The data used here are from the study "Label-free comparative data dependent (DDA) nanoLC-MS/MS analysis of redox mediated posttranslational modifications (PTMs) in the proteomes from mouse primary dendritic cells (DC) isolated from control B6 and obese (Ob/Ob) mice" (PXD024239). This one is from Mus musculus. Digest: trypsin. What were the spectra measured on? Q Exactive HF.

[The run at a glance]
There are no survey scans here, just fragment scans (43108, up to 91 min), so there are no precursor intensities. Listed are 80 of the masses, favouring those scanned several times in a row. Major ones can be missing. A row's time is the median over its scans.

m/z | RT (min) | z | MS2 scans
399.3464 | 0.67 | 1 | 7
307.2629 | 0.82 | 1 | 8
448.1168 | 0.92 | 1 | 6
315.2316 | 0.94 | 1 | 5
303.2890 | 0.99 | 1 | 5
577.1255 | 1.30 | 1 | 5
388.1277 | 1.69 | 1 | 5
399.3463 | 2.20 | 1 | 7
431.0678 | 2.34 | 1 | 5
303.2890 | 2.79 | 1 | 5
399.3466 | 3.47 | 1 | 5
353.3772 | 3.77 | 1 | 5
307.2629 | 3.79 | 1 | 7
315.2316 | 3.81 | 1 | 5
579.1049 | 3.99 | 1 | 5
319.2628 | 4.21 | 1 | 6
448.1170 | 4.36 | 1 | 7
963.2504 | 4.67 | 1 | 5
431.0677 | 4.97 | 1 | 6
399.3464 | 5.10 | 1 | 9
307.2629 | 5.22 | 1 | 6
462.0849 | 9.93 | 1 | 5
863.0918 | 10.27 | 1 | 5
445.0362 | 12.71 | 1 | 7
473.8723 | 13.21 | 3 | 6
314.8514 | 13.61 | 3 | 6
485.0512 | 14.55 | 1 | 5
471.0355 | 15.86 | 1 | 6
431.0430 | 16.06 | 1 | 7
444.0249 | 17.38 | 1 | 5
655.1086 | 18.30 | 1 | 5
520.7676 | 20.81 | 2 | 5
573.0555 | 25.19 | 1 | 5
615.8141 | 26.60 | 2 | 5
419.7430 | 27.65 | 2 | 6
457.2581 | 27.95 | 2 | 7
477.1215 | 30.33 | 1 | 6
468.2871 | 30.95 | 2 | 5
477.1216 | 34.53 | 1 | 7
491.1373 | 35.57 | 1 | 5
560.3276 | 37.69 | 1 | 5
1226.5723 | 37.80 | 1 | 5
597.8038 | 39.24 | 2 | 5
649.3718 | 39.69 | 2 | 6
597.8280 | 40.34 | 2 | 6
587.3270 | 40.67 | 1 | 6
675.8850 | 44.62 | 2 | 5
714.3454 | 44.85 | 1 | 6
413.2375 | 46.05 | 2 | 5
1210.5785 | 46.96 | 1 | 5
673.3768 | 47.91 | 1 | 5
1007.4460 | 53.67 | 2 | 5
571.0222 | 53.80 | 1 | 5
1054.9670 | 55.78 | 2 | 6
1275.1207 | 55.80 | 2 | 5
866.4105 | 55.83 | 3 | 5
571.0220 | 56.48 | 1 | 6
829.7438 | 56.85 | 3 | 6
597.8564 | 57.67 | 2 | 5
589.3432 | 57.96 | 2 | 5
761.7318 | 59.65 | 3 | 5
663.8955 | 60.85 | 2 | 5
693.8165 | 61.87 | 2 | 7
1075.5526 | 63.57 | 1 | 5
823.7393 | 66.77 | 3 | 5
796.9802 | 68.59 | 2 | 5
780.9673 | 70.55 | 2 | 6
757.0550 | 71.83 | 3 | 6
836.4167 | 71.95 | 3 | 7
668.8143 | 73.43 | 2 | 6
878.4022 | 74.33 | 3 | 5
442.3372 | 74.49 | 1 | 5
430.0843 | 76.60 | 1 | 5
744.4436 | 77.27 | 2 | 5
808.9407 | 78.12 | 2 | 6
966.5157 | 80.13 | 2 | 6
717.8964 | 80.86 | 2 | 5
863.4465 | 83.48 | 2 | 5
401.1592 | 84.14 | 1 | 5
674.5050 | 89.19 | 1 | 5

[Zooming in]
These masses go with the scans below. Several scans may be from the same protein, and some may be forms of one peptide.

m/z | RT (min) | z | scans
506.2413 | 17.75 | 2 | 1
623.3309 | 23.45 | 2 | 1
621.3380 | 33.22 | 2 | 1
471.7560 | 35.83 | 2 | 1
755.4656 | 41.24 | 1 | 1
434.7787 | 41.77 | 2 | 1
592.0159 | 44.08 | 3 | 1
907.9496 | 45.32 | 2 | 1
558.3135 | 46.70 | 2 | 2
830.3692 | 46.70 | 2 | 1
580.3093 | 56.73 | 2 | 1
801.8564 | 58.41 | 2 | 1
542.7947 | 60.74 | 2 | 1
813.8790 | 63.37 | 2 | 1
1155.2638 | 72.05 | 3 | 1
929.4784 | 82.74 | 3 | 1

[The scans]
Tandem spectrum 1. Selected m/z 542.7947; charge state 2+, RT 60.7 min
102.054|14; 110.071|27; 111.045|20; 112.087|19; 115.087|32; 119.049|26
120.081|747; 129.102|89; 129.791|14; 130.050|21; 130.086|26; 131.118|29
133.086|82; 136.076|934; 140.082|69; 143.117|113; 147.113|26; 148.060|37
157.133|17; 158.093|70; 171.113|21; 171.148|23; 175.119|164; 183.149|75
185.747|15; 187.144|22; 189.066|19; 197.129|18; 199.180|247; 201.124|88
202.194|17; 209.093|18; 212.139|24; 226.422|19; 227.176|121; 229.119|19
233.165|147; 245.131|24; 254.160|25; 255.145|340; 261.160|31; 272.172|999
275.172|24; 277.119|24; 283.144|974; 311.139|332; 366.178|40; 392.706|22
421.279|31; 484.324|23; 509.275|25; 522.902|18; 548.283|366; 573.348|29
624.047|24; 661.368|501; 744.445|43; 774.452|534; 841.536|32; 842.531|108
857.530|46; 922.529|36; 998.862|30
Proposed peptides: {"YFIIFEPR": "98%"}
Protein: Structural maintenance of chromosomes flexible hinge domain-containing protein 1 (Smchd1, Q6P5D8)
Peaks accounted for:
- imm E, 102.054
- imm R-NH3, 112.087
- imm F, 120.081
- imm Y, 136.076
- y1-NH3, 158.093
- y1, 175.119
- internal II-CO, 199.180
- internal II, 227.176
- internal FI-CO, 233.165
- y2-H2O, 254.160
- y2-NH3, 255.145
- internal FI, 261.160
- y2, 272.172
- internal FE, 277.119
- a2, 283.144
- b2, 311.139
- y4, 548.283
- y5, 661.368
- y6, 774.452

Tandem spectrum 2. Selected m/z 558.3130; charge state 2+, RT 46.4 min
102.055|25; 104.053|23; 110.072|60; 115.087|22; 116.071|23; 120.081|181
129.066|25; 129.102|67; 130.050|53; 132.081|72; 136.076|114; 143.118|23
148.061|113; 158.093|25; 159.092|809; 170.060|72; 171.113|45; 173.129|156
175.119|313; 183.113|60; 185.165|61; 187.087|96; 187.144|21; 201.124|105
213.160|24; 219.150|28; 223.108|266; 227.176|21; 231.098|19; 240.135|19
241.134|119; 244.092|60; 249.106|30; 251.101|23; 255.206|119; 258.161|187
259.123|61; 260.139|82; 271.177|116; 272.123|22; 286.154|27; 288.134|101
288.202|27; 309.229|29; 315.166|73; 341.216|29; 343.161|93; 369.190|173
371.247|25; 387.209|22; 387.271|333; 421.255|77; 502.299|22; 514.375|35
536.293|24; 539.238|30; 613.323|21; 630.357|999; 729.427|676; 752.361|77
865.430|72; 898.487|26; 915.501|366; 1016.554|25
Proposed peptides: {"VTWVAGDVIR": "99%"}
Protein: Structural maintenance of chromosomes flexible hinge domain-containing protein 1 (Smchd1, Q6P5D8)
Peaks accounted for:
- internal AG, 129.066
- internal VA-CO, 143.118
- y1-NH3, 158.093
- imm W, 159.092
- internal VA, 171.113
- a2, 173.129
- y1, 175.119
- b2-H2O, 183.113
- internal VI-CO, 185.165
- b2, 201.124
- internal VI, 213.160
- internal AGD, 244.092
- internal WV-CO, 258.161
- internal TW-CO, 260.139
- y2-NH3, 271.177
- internal GDV, 272.123
- internal WV, 286.154
- internal TW, 288.134
- y2, 288.202
- internal VAGD, 343.161
- b3-H2O, 369.190
- y3, 387.271
- y4, 502.299
- y6, 630.357
- y7, 729.427
- y8-NH3, 898.487
- y8, 915.501
- y9, 1016.554

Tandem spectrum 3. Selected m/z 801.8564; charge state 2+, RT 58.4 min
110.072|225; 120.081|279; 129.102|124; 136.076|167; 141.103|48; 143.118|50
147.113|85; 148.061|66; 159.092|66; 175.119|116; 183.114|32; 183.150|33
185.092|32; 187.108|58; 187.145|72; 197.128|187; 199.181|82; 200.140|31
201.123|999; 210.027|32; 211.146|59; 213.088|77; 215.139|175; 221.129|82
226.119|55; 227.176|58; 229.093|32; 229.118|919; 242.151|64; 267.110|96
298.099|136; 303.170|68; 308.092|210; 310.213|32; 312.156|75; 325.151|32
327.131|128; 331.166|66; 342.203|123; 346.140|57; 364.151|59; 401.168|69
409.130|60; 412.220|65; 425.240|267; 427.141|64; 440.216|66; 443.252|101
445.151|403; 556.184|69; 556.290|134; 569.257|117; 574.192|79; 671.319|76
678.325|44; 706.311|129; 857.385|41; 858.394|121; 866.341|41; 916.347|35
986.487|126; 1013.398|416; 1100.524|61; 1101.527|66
Proposed peptides: {"DLLTFPDNIEHC[Carbamidomethyl]E": "99%"}
Protein: Structural maintenance of chromosomes flexible hinge domain-containing protein 1 (Smchd1, Q6P5D8)
Peaks accounted for:
- imm H, 110.072
- imm F, 120.081
- y1, 148.061
- internal PD-CO, 185.092
- internal LT-CO, 187.145
- internal LT-H2O, 197.128
- internal LL-CO, 199.181
- a2, 201.123
- internal PD, 213.088
- internal LT, 215.139
- internal LL, 227.176
- b2, 229.118
- internal EH, 267.110
- internal HC[Carbamidomethyl], 298.099
- y2, 308.092
- internal PDN, 327.131
- b3, 342.203
- y6++, 401.168
- b4-H2O, 425.240
- y3-H2O, 427.141
- internal PDNI, 440.216
- b4, 443.252
- y3, 445.151
- y4-H2O, 556.184
- internal PDNIE, 569.257
- y4, 574.192
- y7, 916.347
- y8, 1013.398

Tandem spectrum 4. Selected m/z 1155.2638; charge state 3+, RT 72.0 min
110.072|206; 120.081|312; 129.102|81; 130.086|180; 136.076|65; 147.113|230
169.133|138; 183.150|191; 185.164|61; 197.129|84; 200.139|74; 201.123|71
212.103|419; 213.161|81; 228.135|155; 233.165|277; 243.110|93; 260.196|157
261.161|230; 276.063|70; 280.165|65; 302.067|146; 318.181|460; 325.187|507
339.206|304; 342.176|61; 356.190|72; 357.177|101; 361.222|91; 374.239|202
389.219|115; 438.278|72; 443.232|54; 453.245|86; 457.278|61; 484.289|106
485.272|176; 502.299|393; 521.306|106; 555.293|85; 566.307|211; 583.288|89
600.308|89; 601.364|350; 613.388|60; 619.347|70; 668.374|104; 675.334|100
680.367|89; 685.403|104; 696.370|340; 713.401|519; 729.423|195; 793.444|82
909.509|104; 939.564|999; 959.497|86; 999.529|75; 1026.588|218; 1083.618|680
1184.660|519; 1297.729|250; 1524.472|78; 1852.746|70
Proposed peptides: {"FLGAPNLPVYTVDC[Carbamidomethyl]SSSGTSILTGSPIQVQNIK": "99%"}
Protein: Structural maintenance of chromosomes flexible hinge domain-containing protein 1 (Smchd1, Q6P5D8)
Peaks accounted for:
- imm F, 120.081
- y1-H2O, 129.102
- y1-NH3, 130.086
- imm Y, 136.076
- y1, 147.113
- internal PV-CO, 169.133
- internal PV, 197.129
- internal NL-CO, 200.139
- internal TV, 201.123
- internal PN, 212.103
- internal NL, 228.135
- a2, 233.165
- internal QN, 243.110
- y2, 260.196
- b2, 261.161
- internal DC[Carbamidomethyl], 276.063
- b3, 318.181
- internal PNL, 325.187
- internal VQN, 342.176
- internal QVQ, 356.190
- a4, 361.222
- y3, 374.239
- b4, 389.219
- y4-H2O, 484.289
- y4-NH3, 485.272
- y4, 502.299
- internal PNLPV, 521.306
- b6-NH3, 583.288
- b6, 600.308
- y5, 601.364
- internal PVYTVD, 675.334
- internal PIQVQN, 680.367
- a7, 685.403
- b7-NH3, 696.370
- b7, 713.401
- y6, 729.423
- b9, 909.509
- y8, 939.564
- y9, 1026.588
- y10, 1083.618
- y11, 1184.660
- y12, 1297.729

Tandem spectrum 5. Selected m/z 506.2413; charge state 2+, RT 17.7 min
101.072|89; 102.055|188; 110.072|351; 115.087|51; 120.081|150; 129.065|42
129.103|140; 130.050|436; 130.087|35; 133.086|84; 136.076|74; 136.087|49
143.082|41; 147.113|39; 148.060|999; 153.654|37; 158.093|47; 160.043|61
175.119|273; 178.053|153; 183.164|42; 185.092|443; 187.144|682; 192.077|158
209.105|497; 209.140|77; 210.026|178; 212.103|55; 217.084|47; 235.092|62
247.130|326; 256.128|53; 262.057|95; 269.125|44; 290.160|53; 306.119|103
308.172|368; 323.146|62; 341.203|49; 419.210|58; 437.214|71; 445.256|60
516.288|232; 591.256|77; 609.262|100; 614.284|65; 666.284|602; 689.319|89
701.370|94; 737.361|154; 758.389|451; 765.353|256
Proposed peptides: {"AHVEGDGVVE": "99%"}
Protein: Structural maintenance of chromosomes flexible hinge domain-containing protein 1 (Smchd1, Q6P5D8)
Peaks accounted for:
- imm E, 102.055
- imm H, 110.072
- y1-H2O, 130.050
- y1, 148.060
- b2, 209.105
- y2, 247.130
- b3-H2O, 290.160
- b3, 308.172
- b4, 437.214
- b6-H2O, 591.256
- b6, 609.262
- b7, 666.284
- a8, 737.361
- b8, 765.353

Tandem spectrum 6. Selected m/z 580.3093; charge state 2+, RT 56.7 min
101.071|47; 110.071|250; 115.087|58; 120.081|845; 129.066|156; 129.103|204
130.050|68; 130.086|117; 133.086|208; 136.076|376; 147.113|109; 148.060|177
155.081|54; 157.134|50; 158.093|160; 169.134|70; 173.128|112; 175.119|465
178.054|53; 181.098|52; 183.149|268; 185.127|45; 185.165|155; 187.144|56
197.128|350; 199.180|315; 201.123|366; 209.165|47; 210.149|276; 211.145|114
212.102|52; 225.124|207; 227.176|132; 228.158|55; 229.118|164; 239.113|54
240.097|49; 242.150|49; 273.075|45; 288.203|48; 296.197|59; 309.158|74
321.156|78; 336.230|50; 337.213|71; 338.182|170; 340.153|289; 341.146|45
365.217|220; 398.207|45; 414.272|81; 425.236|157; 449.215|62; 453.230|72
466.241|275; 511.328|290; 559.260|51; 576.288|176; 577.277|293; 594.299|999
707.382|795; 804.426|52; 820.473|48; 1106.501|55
Proposed peptides: {"[Gln->pyro-Glu]-QIDLIQQYR": "99%"}
Protein: Structural maintenance of chromosomes flexible hinge domain-containing protein 1 (Smchd1, Q6P5D8)
Peaks accounted for:
- imm Q, 101.071
- imm Y, 136.076
- y1-NH3, 158.093
- y1, 175.119
- a2, 197.128
- internal LI-CO, 199.180
- internal ID-CO, 201.123
- b2, 225.124
- internal LI, 227.176
- internal ID, 229.118
- internal IQ, 242.150
- y2-NH3, 321.156
- y2, 338.182
- b3, 340.153
- y3-NH3, 449.215
- b4, 453.230
- y3, 466.241
- y4-H2O, 576.288
- y4-NH3, 577.277
- y4, 594.299
- y5, 707.382
- b7-H2O, 804.426
- y6, 820.473

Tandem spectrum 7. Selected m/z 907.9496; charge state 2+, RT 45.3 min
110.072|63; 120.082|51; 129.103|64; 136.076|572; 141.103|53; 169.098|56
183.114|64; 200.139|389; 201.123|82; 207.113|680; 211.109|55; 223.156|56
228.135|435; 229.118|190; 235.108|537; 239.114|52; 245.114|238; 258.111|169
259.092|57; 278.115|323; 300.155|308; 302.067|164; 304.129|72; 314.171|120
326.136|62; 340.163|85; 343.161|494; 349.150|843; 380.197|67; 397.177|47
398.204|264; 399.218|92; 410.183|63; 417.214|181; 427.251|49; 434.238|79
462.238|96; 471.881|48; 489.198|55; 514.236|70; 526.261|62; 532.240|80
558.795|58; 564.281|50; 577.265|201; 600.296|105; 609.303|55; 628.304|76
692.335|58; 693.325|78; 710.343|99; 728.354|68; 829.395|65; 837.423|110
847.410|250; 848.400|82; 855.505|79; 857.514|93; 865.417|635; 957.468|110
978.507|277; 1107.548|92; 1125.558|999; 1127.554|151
Proposed peptides: {"AYNIDIPATQQTTHIE": "99%"}
Protein: Structural maintenance of chromosomes flexible hinge domain-containing protein 1 (Smchd1, Q6P5D8)
Peaks accounted for:
- imm H, 110.072
- imm Y, 136.076
- internal PA-CO, 141.103
- internal PA, 169.098
- internal NI-CO, 200.139
- internal ID-CO, 201.123
- a2, 207.113
- internal NI, 228.135
- internal ID, 229.118
- b2, 235.108
- internal TH, 239.114
- internal YN, 278.115
- internal TTH, 340.163
- internal NID, 343.161
- b3, 349.150
- y3-H2O, 380.197
- y3, 398.204
- a4, 434.238
- b4, 462.238
- internal PATQQ, 526.261
- b5, 577.265
- y5, 600.296
- y6-H2O, 710.343
- y6, 728.354
- y8, 957.468
- y10-H2O, 1107.548
- y10, 1125.558

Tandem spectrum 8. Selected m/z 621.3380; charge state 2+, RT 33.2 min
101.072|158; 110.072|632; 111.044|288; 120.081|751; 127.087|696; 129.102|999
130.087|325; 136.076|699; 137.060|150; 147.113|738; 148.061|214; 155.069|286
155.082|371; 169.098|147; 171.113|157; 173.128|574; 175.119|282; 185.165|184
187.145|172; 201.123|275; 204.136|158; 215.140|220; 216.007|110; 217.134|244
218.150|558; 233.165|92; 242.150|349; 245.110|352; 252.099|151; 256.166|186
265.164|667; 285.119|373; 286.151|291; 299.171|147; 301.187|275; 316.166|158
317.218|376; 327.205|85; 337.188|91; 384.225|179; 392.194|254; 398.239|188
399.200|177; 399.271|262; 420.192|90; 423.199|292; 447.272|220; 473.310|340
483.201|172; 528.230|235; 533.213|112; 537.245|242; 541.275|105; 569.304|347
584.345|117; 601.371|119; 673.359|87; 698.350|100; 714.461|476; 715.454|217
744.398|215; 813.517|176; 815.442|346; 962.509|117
Proposed peptides: {"GPNC[Carbamidomethyl]VIQGVVAK": "99%"}
Protein: Structural maintenance of chromosomes flexible hinge domain-containing protein 1 (Smchd1, Q6P5D8)
Peaks accounted for:
- imm Q, 101.072
- a2, 127.087
- y1-H2O, 129.102
- y1-NH3, 130.087
- y1, 147.113
- b2, 155.082
- y2-NH3, 201.123
- y2, 218.150
- b3-NH3, 252.099
- internal GVV, 256.166
- internal IQG, 299.171
- y6++, 301.187
- y3, 317.218
- internal GVVA, 327.205
- internal QGVV, 384.225
- internal VIQG, 398.239
- y5, 473.310
- b5, 528.230
- y6-NH3, 584.345
- y6, 601.371
- y7, 714.461
- y8, 813.517

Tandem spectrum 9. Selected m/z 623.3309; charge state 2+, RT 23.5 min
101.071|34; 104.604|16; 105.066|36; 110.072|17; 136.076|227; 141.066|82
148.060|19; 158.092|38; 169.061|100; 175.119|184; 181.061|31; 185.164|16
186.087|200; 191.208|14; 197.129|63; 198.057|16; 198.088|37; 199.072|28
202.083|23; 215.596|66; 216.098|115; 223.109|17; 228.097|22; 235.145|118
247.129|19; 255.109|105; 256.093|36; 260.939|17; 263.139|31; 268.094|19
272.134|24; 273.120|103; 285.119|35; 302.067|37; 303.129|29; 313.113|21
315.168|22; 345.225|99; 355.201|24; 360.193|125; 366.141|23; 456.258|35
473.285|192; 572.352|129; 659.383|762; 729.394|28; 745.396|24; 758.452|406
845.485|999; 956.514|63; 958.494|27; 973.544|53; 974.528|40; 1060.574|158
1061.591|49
Proposed peptides: {"ANSQSVSVQGIR": "99%"}
Protein: Structural maintenance of chromosomes flexible hinge domain-containing protein 1 (Smchd1, Q6P5D8)
Peaks accounted for:
- imm Q, 101.071
- a2, 158.092
- b2-NH3, 169.061
- y1, 175.119
- b2, 186.087
- internal SQ-H2O, 198.088
- internal NS, 202.083
- internal SQ, 216.098
- b3-H2O, 255.109
- b3-NH3, 256.093
- b3, 273.120
- internal SQS-H2O, 285.119
- internal SQS, 303.129
- internal QSV, 315.168
- y3, 345.225
- y4-NH3, 456.258
- y4, 473.285
- y5, 572.352
- y6, 659.383
- y7, 758.452
- y8, 845.485
- y9-NH3, 956.514
- y9, 973.544
- y10, 1060.574

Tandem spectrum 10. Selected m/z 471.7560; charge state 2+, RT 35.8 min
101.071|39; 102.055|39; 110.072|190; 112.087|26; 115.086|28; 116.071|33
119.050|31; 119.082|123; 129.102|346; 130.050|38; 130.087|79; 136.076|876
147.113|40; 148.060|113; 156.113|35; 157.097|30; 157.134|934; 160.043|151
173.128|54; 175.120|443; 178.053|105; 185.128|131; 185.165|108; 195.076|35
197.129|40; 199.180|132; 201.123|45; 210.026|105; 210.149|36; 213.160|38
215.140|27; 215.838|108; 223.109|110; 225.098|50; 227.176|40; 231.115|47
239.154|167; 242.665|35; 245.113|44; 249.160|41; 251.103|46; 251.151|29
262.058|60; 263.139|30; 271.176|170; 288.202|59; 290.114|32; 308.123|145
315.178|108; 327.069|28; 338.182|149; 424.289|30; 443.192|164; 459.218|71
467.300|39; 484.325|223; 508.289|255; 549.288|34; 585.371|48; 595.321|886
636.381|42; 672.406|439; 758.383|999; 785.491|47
Proposed peptides: {"AIYSGYIR": "98%"}
Protein: Structural maintenance of chromosomes flexible hinge domain-containing protein 1 (Smchd1, Q6P5D8)
Peaks accounted for:
- imm R-NH3, 112.087
- imm Y, 136.076
- a2, 157.134
- y1, 175.120
- b2, 185.128
- internal YS-CO, 223.109
- internal YS, 251.103
- y2-NH3, 271.176
- y2, 288.202
- internal YSG-H2O, 290.114
- internal YSG, 308.123
- y4, 508.289
- y5, 595.321
- y6, 758.383

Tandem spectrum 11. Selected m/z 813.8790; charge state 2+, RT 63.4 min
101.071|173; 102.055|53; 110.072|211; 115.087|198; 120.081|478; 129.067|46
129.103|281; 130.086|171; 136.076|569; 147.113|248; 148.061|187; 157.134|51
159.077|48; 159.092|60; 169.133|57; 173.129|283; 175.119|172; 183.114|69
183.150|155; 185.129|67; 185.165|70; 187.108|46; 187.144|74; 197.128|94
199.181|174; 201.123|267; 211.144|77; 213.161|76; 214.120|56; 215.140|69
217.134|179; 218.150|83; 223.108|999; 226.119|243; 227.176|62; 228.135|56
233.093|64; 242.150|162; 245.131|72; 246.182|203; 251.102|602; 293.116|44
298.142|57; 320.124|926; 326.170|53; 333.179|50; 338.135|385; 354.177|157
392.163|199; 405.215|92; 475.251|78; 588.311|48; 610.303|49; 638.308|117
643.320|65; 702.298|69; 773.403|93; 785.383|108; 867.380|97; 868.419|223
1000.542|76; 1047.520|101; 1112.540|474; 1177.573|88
Proposed peptides: {"SYSLPFM[Oxidation]FYNDVK": "99%"}
Protein: Structural maintenance of chromosomes flexible hinge domain-containing protein 1 (Smchd1, Q6P5D8)
Peaks accounted for:
- imm F, 120.081
- y1-H2O, 129.103
- y1-NH3, 130.086
- imm Y, 136.076
- y1, 147.113
- internal SL-CO, 173.129
- internal SL-H2O, 183.114
- internal LP-CO, 183.150
- internal SL, 201.123
- internal LP, 211.144
- internal PF-CO, 217.134
- a2, 223.108
- b2-H2O, 233.093
- internal PF, 245.131
- y2, 246.182
- b2, 251.102
- b3-H2O, 320.124
- b3, 338.135
- internal PFM[Oxidation], 392.163
- y4, 475.251
- y5, 638.308
- internal PFM[Oxidation]FY, 702.298
- y6, 785.383
- y7-CH4SO, 868.419
- y9-CH4SO, 1112.540

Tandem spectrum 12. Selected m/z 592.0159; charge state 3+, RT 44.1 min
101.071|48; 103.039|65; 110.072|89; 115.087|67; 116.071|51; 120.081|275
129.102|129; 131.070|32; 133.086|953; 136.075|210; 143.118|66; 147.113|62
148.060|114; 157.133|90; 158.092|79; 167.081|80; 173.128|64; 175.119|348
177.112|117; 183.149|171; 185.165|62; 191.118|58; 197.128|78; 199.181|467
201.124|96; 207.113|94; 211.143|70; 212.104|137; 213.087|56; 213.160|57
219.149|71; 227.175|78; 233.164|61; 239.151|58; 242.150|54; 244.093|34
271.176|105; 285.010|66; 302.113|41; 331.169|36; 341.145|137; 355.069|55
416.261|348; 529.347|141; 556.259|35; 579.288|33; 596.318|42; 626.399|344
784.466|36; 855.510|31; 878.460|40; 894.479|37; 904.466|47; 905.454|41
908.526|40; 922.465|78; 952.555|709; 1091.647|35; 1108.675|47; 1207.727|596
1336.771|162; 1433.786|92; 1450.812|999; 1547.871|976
Proposed peptides: {"LLPNEVRPAGTPIGALR": "99%"}
Protein: Structural maintenance of chromosomes flexible hinge domain-containing protein 1 (Smchd1, Q6P5D8)
Peaks accounted for:
- y1-NH3, 158.092
- y1, 175.119
- internal LP-CO, 183.149
- a2, 199.181
- internal LP, 211.143
- internal PN, 212.104
- b2, 227.175
- internal IGA, 242.150
- internal NE, 244.093
- y2-NH3, 271.176
- internal PNE, 341.145
- y4, 416.261
- y5, 529.347
- internal PNEVR, 596.318
- y6, 626.399
- y8, 784.466
- y9, 855.510
- y10, 952.555
- y12, 1207.727
- y13, 1336.771
- y14-NH3, 1433.786
- y14, 1450.812
- y15, 1547.871

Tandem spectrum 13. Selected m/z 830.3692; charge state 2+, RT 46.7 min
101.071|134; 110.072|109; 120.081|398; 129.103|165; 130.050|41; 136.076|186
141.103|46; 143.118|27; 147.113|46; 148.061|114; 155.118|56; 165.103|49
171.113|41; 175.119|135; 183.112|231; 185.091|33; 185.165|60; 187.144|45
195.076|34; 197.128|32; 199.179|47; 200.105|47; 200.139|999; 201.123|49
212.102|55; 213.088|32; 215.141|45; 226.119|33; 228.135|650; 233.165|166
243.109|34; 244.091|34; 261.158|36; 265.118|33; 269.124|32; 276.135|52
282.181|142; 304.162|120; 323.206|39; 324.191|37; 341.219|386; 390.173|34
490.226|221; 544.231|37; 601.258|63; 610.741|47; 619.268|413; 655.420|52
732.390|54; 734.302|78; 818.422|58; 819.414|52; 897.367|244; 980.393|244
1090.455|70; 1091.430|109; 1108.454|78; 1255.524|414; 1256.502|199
Proposed peptides: {"NLIFQM[Oxidation]YDEGERE": "99%"}
Protein: Structural maintenance of chromosomes flexible hinge domain-containing protein 1 (Smchd1, Q6P5D8)
Peaks accounted for:
- imm Q, 101.071
- imm F, 120.081
- y1-H2O, 130.050
- imm Y, 136.076
- y1, 148.061
- a2, 200.139
- b2, 228.135
- internal IF-CO, 233.165
- internal IF, 261.158
- internal FQ, 276.135
- y2, 304.162
- b3-H2O, 323.206
- b3-NH3, 324.191
- b3, 341.219
- y4, 490.226
- y5-H2O, 601.258
- y5, 619.268
- y6, 734.302
- y7, 897.367
- y8-CH4SO, 980.393
- y9-CH4SO, 1108.454
- y10-CH4SO, 1255.524

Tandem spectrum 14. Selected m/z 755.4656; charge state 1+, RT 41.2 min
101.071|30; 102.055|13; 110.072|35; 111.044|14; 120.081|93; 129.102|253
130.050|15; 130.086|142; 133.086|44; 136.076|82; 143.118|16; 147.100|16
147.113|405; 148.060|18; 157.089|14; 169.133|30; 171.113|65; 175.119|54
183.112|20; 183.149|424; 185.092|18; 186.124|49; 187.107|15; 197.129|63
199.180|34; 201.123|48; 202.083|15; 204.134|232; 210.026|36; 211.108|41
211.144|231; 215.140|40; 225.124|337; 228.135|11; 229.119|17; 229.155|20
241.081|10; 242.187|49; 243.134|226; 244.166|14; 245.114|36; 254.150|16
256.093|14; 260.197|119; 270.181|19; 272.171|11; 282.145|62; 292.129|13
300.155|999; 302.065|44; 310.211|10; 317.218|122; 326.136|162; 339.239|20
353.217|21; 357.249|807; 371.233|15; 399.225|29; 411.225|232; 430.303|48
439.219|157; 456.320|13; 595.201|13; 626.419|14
Proposed peptides: {"[Acetyl]-SIGVPIK": "99%"}
Protein: Small nuclear ribonucleoprotein Sm D3 (Snrpd3, P62320)
Peaks accounted for:
- a1, 102.055
- y1-H2O, 129.102
- b1, 130.050
- internal IG-CO, 143.118
- y1, 147.113
- internal VP-CO, 169.133
- internal IG, 171.113
- internal PI-CO, 183.149
- internal VP, 197.129
- internal PI, 211.144
- a2, 215.140
- y2-H2O, 242.187
- b2, 243.134
- internal GVP, 254.150
- y2, 260.197
- internal IGV, 270.181
- b3, 300.155
- internal VPI, 310.211
- y3-H2O, 339.239
- y3, 357.249
- b4, 399.225
- y4, 456.320
- y6, 626.419

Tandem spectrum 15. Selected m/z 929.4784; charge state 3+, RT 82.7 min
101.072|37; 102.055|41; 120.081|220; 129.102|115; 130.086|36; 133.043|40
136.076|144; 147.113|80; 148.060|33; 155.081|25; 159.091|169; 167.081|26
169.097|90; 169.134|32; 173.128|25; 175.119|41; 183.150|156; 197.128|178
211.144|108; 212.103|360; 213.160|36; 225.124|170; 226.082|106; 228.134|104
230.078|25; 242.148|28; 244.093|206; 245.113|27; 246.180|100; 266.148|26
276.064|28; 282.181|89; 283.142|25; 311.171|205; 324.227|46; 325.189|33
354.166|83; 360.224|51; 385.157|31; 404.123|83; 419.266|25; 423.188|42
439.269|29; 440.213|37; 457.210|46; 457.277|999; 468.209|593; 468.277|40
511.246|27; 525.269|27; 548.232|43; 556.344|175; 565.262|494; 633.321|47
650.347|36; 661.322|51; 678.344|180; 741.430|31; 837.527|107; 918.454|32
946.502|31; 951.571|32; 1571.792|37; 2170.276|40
Proposed peptides: {"[Gln->pyro-Glu]-QLENPLIVQLC[Carbamidomethyl]DQWDNPALVPNVK": "99%"}
Protein: Structural maintenance of chromosomes flexible hinge domain-containing protein 1 (Smchd1, Q6P5D8)
Peaks accounted for:
- imm Q, 101.072
- imm E, 102.055
- y1-H2O, 129.102
- y1-NH3, 130.086
- imm C(cam), 133.043
- y1, 147.113
- imm W, 159.091
- internal PA, 169.097
- internal PL-CO, 183.150
- a2, 197.128
- internal PL, 211.144
- internal NP, 212.103
- internal IV, 213.160
- b2, 225.124
- internal EN-H2O, 226.082
- internal VQ, 228.134
- internal DN, 230.078
- internal QL, 242.148
- internal EN, 244.093
- y2, 246.180
- internal C[Carbamidomethyl]D, 276.064
- internal PAL, 282.181
- internal NPA, 283.142
- internal VPN, 311.171
- internal PLI, 324.227
- internal NPL, 325.189
- b3, 354.166
- y3, 360.224
- internal C[Carbamidomethyl]DQ, 404.123
- y8++, 419.266
- y4-H2O, 439.269
- a4, 440.213
- y4, 457.277
- b4, 468.209
- b5-NH3, 548.232
- y5, 556.344
- b5, 565.262
- a6, 650.347
- b6-NH3, 661.322
- b6, 678.344
- y8, 837.527
- y9, 951.571

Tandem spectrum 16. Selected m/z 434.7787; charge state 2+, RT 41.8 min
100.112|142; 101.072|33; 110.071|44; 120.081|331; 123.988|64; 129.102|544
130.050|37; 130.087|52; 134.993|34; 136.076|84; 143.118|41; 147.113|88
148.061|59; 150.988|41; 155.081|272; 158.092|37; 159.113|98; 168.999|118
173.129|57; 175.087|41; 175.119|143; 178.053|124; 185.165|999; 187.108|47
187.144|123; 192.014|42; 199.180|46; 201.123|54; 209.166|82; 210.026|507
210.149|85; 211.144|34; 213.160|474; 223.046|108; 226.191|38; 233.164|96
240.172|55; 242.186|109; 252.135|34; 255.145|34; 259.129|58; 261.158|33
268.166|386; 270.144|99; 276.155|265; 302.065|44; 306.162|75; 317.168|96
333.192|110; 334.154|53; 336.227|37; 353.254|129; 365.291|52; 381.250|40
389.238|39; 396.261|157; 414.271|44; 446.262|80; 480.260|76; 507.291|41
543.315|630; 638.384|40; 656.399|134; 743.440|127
Proposed peptides: {"VILPGLKE": "99%"}
Protein: Structural maintenance of chromosomes flexible hinge domain-containing protein 1 (Smchd1, Q6P5D8)
Peaks accounted for:
- y1-H2O, 130.050
- y1, 148.061
- a2, 185.165
- b2, 213.160
- y2-NH3, 259.129
- internal LPG, 268.166
- y2, 276.155
- internal ILPG, 381.250
- y3, 389.238
- internal PGLK, 396.261
- y4, 446.262
- y5, 543.315
- y6-H2O, 638.384
- y6, 656.399

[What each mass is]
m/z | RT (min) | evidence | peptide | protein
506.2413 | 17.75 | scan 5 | AHVEGDGVVE | Smchd1
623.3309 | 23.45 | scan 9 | ANSQSVSVQGIR | Smchd1
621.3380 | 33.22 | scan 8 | GPNC[Carbamidomethyl]VIQGVVAK | Smchd1
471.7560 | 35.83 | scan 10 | AIYSGYIR | Smchd1
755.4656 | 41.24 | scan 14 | [Acetyl]-SIGVPIK | Snrpd3
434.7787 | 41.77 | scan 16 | VILPGLKE | Smchd1
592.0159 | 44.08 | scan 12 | LLPNEVRPAGTPIGALR | Smchd1
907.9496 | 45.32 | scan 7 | AYNIDIPATQQTTHIE | Smchd1
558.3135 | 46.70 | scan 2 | VTWVAGDVIR | Smchd1
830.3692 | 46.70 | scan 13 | NLIFQM[Oxidation]YDEGERE | Smchd1
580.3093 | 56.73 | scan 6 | [Gln->pyro-Glu]-QIDLIQQYR | Smchd1
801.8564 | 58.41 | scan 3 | DLLTFPDNIEHC[Carbamidomethyl]E | Smchd1
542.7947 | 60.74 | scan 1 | YFIIFEPR | Smchd1
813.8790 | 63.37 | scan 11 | SYSLPFM[Oxidation]FYNDVK | Smchd1
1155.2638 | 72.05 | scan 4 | FLGAPNLPVYTVDC[Carbamidomethyl]SSSGTSILTGSPIQVQNIK | Smchd1
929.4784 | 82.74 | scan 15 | [Gln->pyro-Glu]-QLENPLIVQLC[Carbamidomethyl]DQWDNPALVPNVK | Smchd1

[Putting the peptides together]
- Scans 1, 2, 3, 4, 5, 6, 7, 8, 9, 10, 11, 12, 13, 15 and 16: 15 peptides of Structural maintenance of chromosomes flexible hinge domain-containing protein 1 (Smchd1, Q6P5D8). These scans cover residues 281-288, 415-424, 703-719, 880-891, 906-913, 972-1004, 1059-1081, 1213-1224, 1277-1300, 1590-1597, 1607-1619, 1675-1690, 1813-1825 and 1906-1914 of its 2007 residues.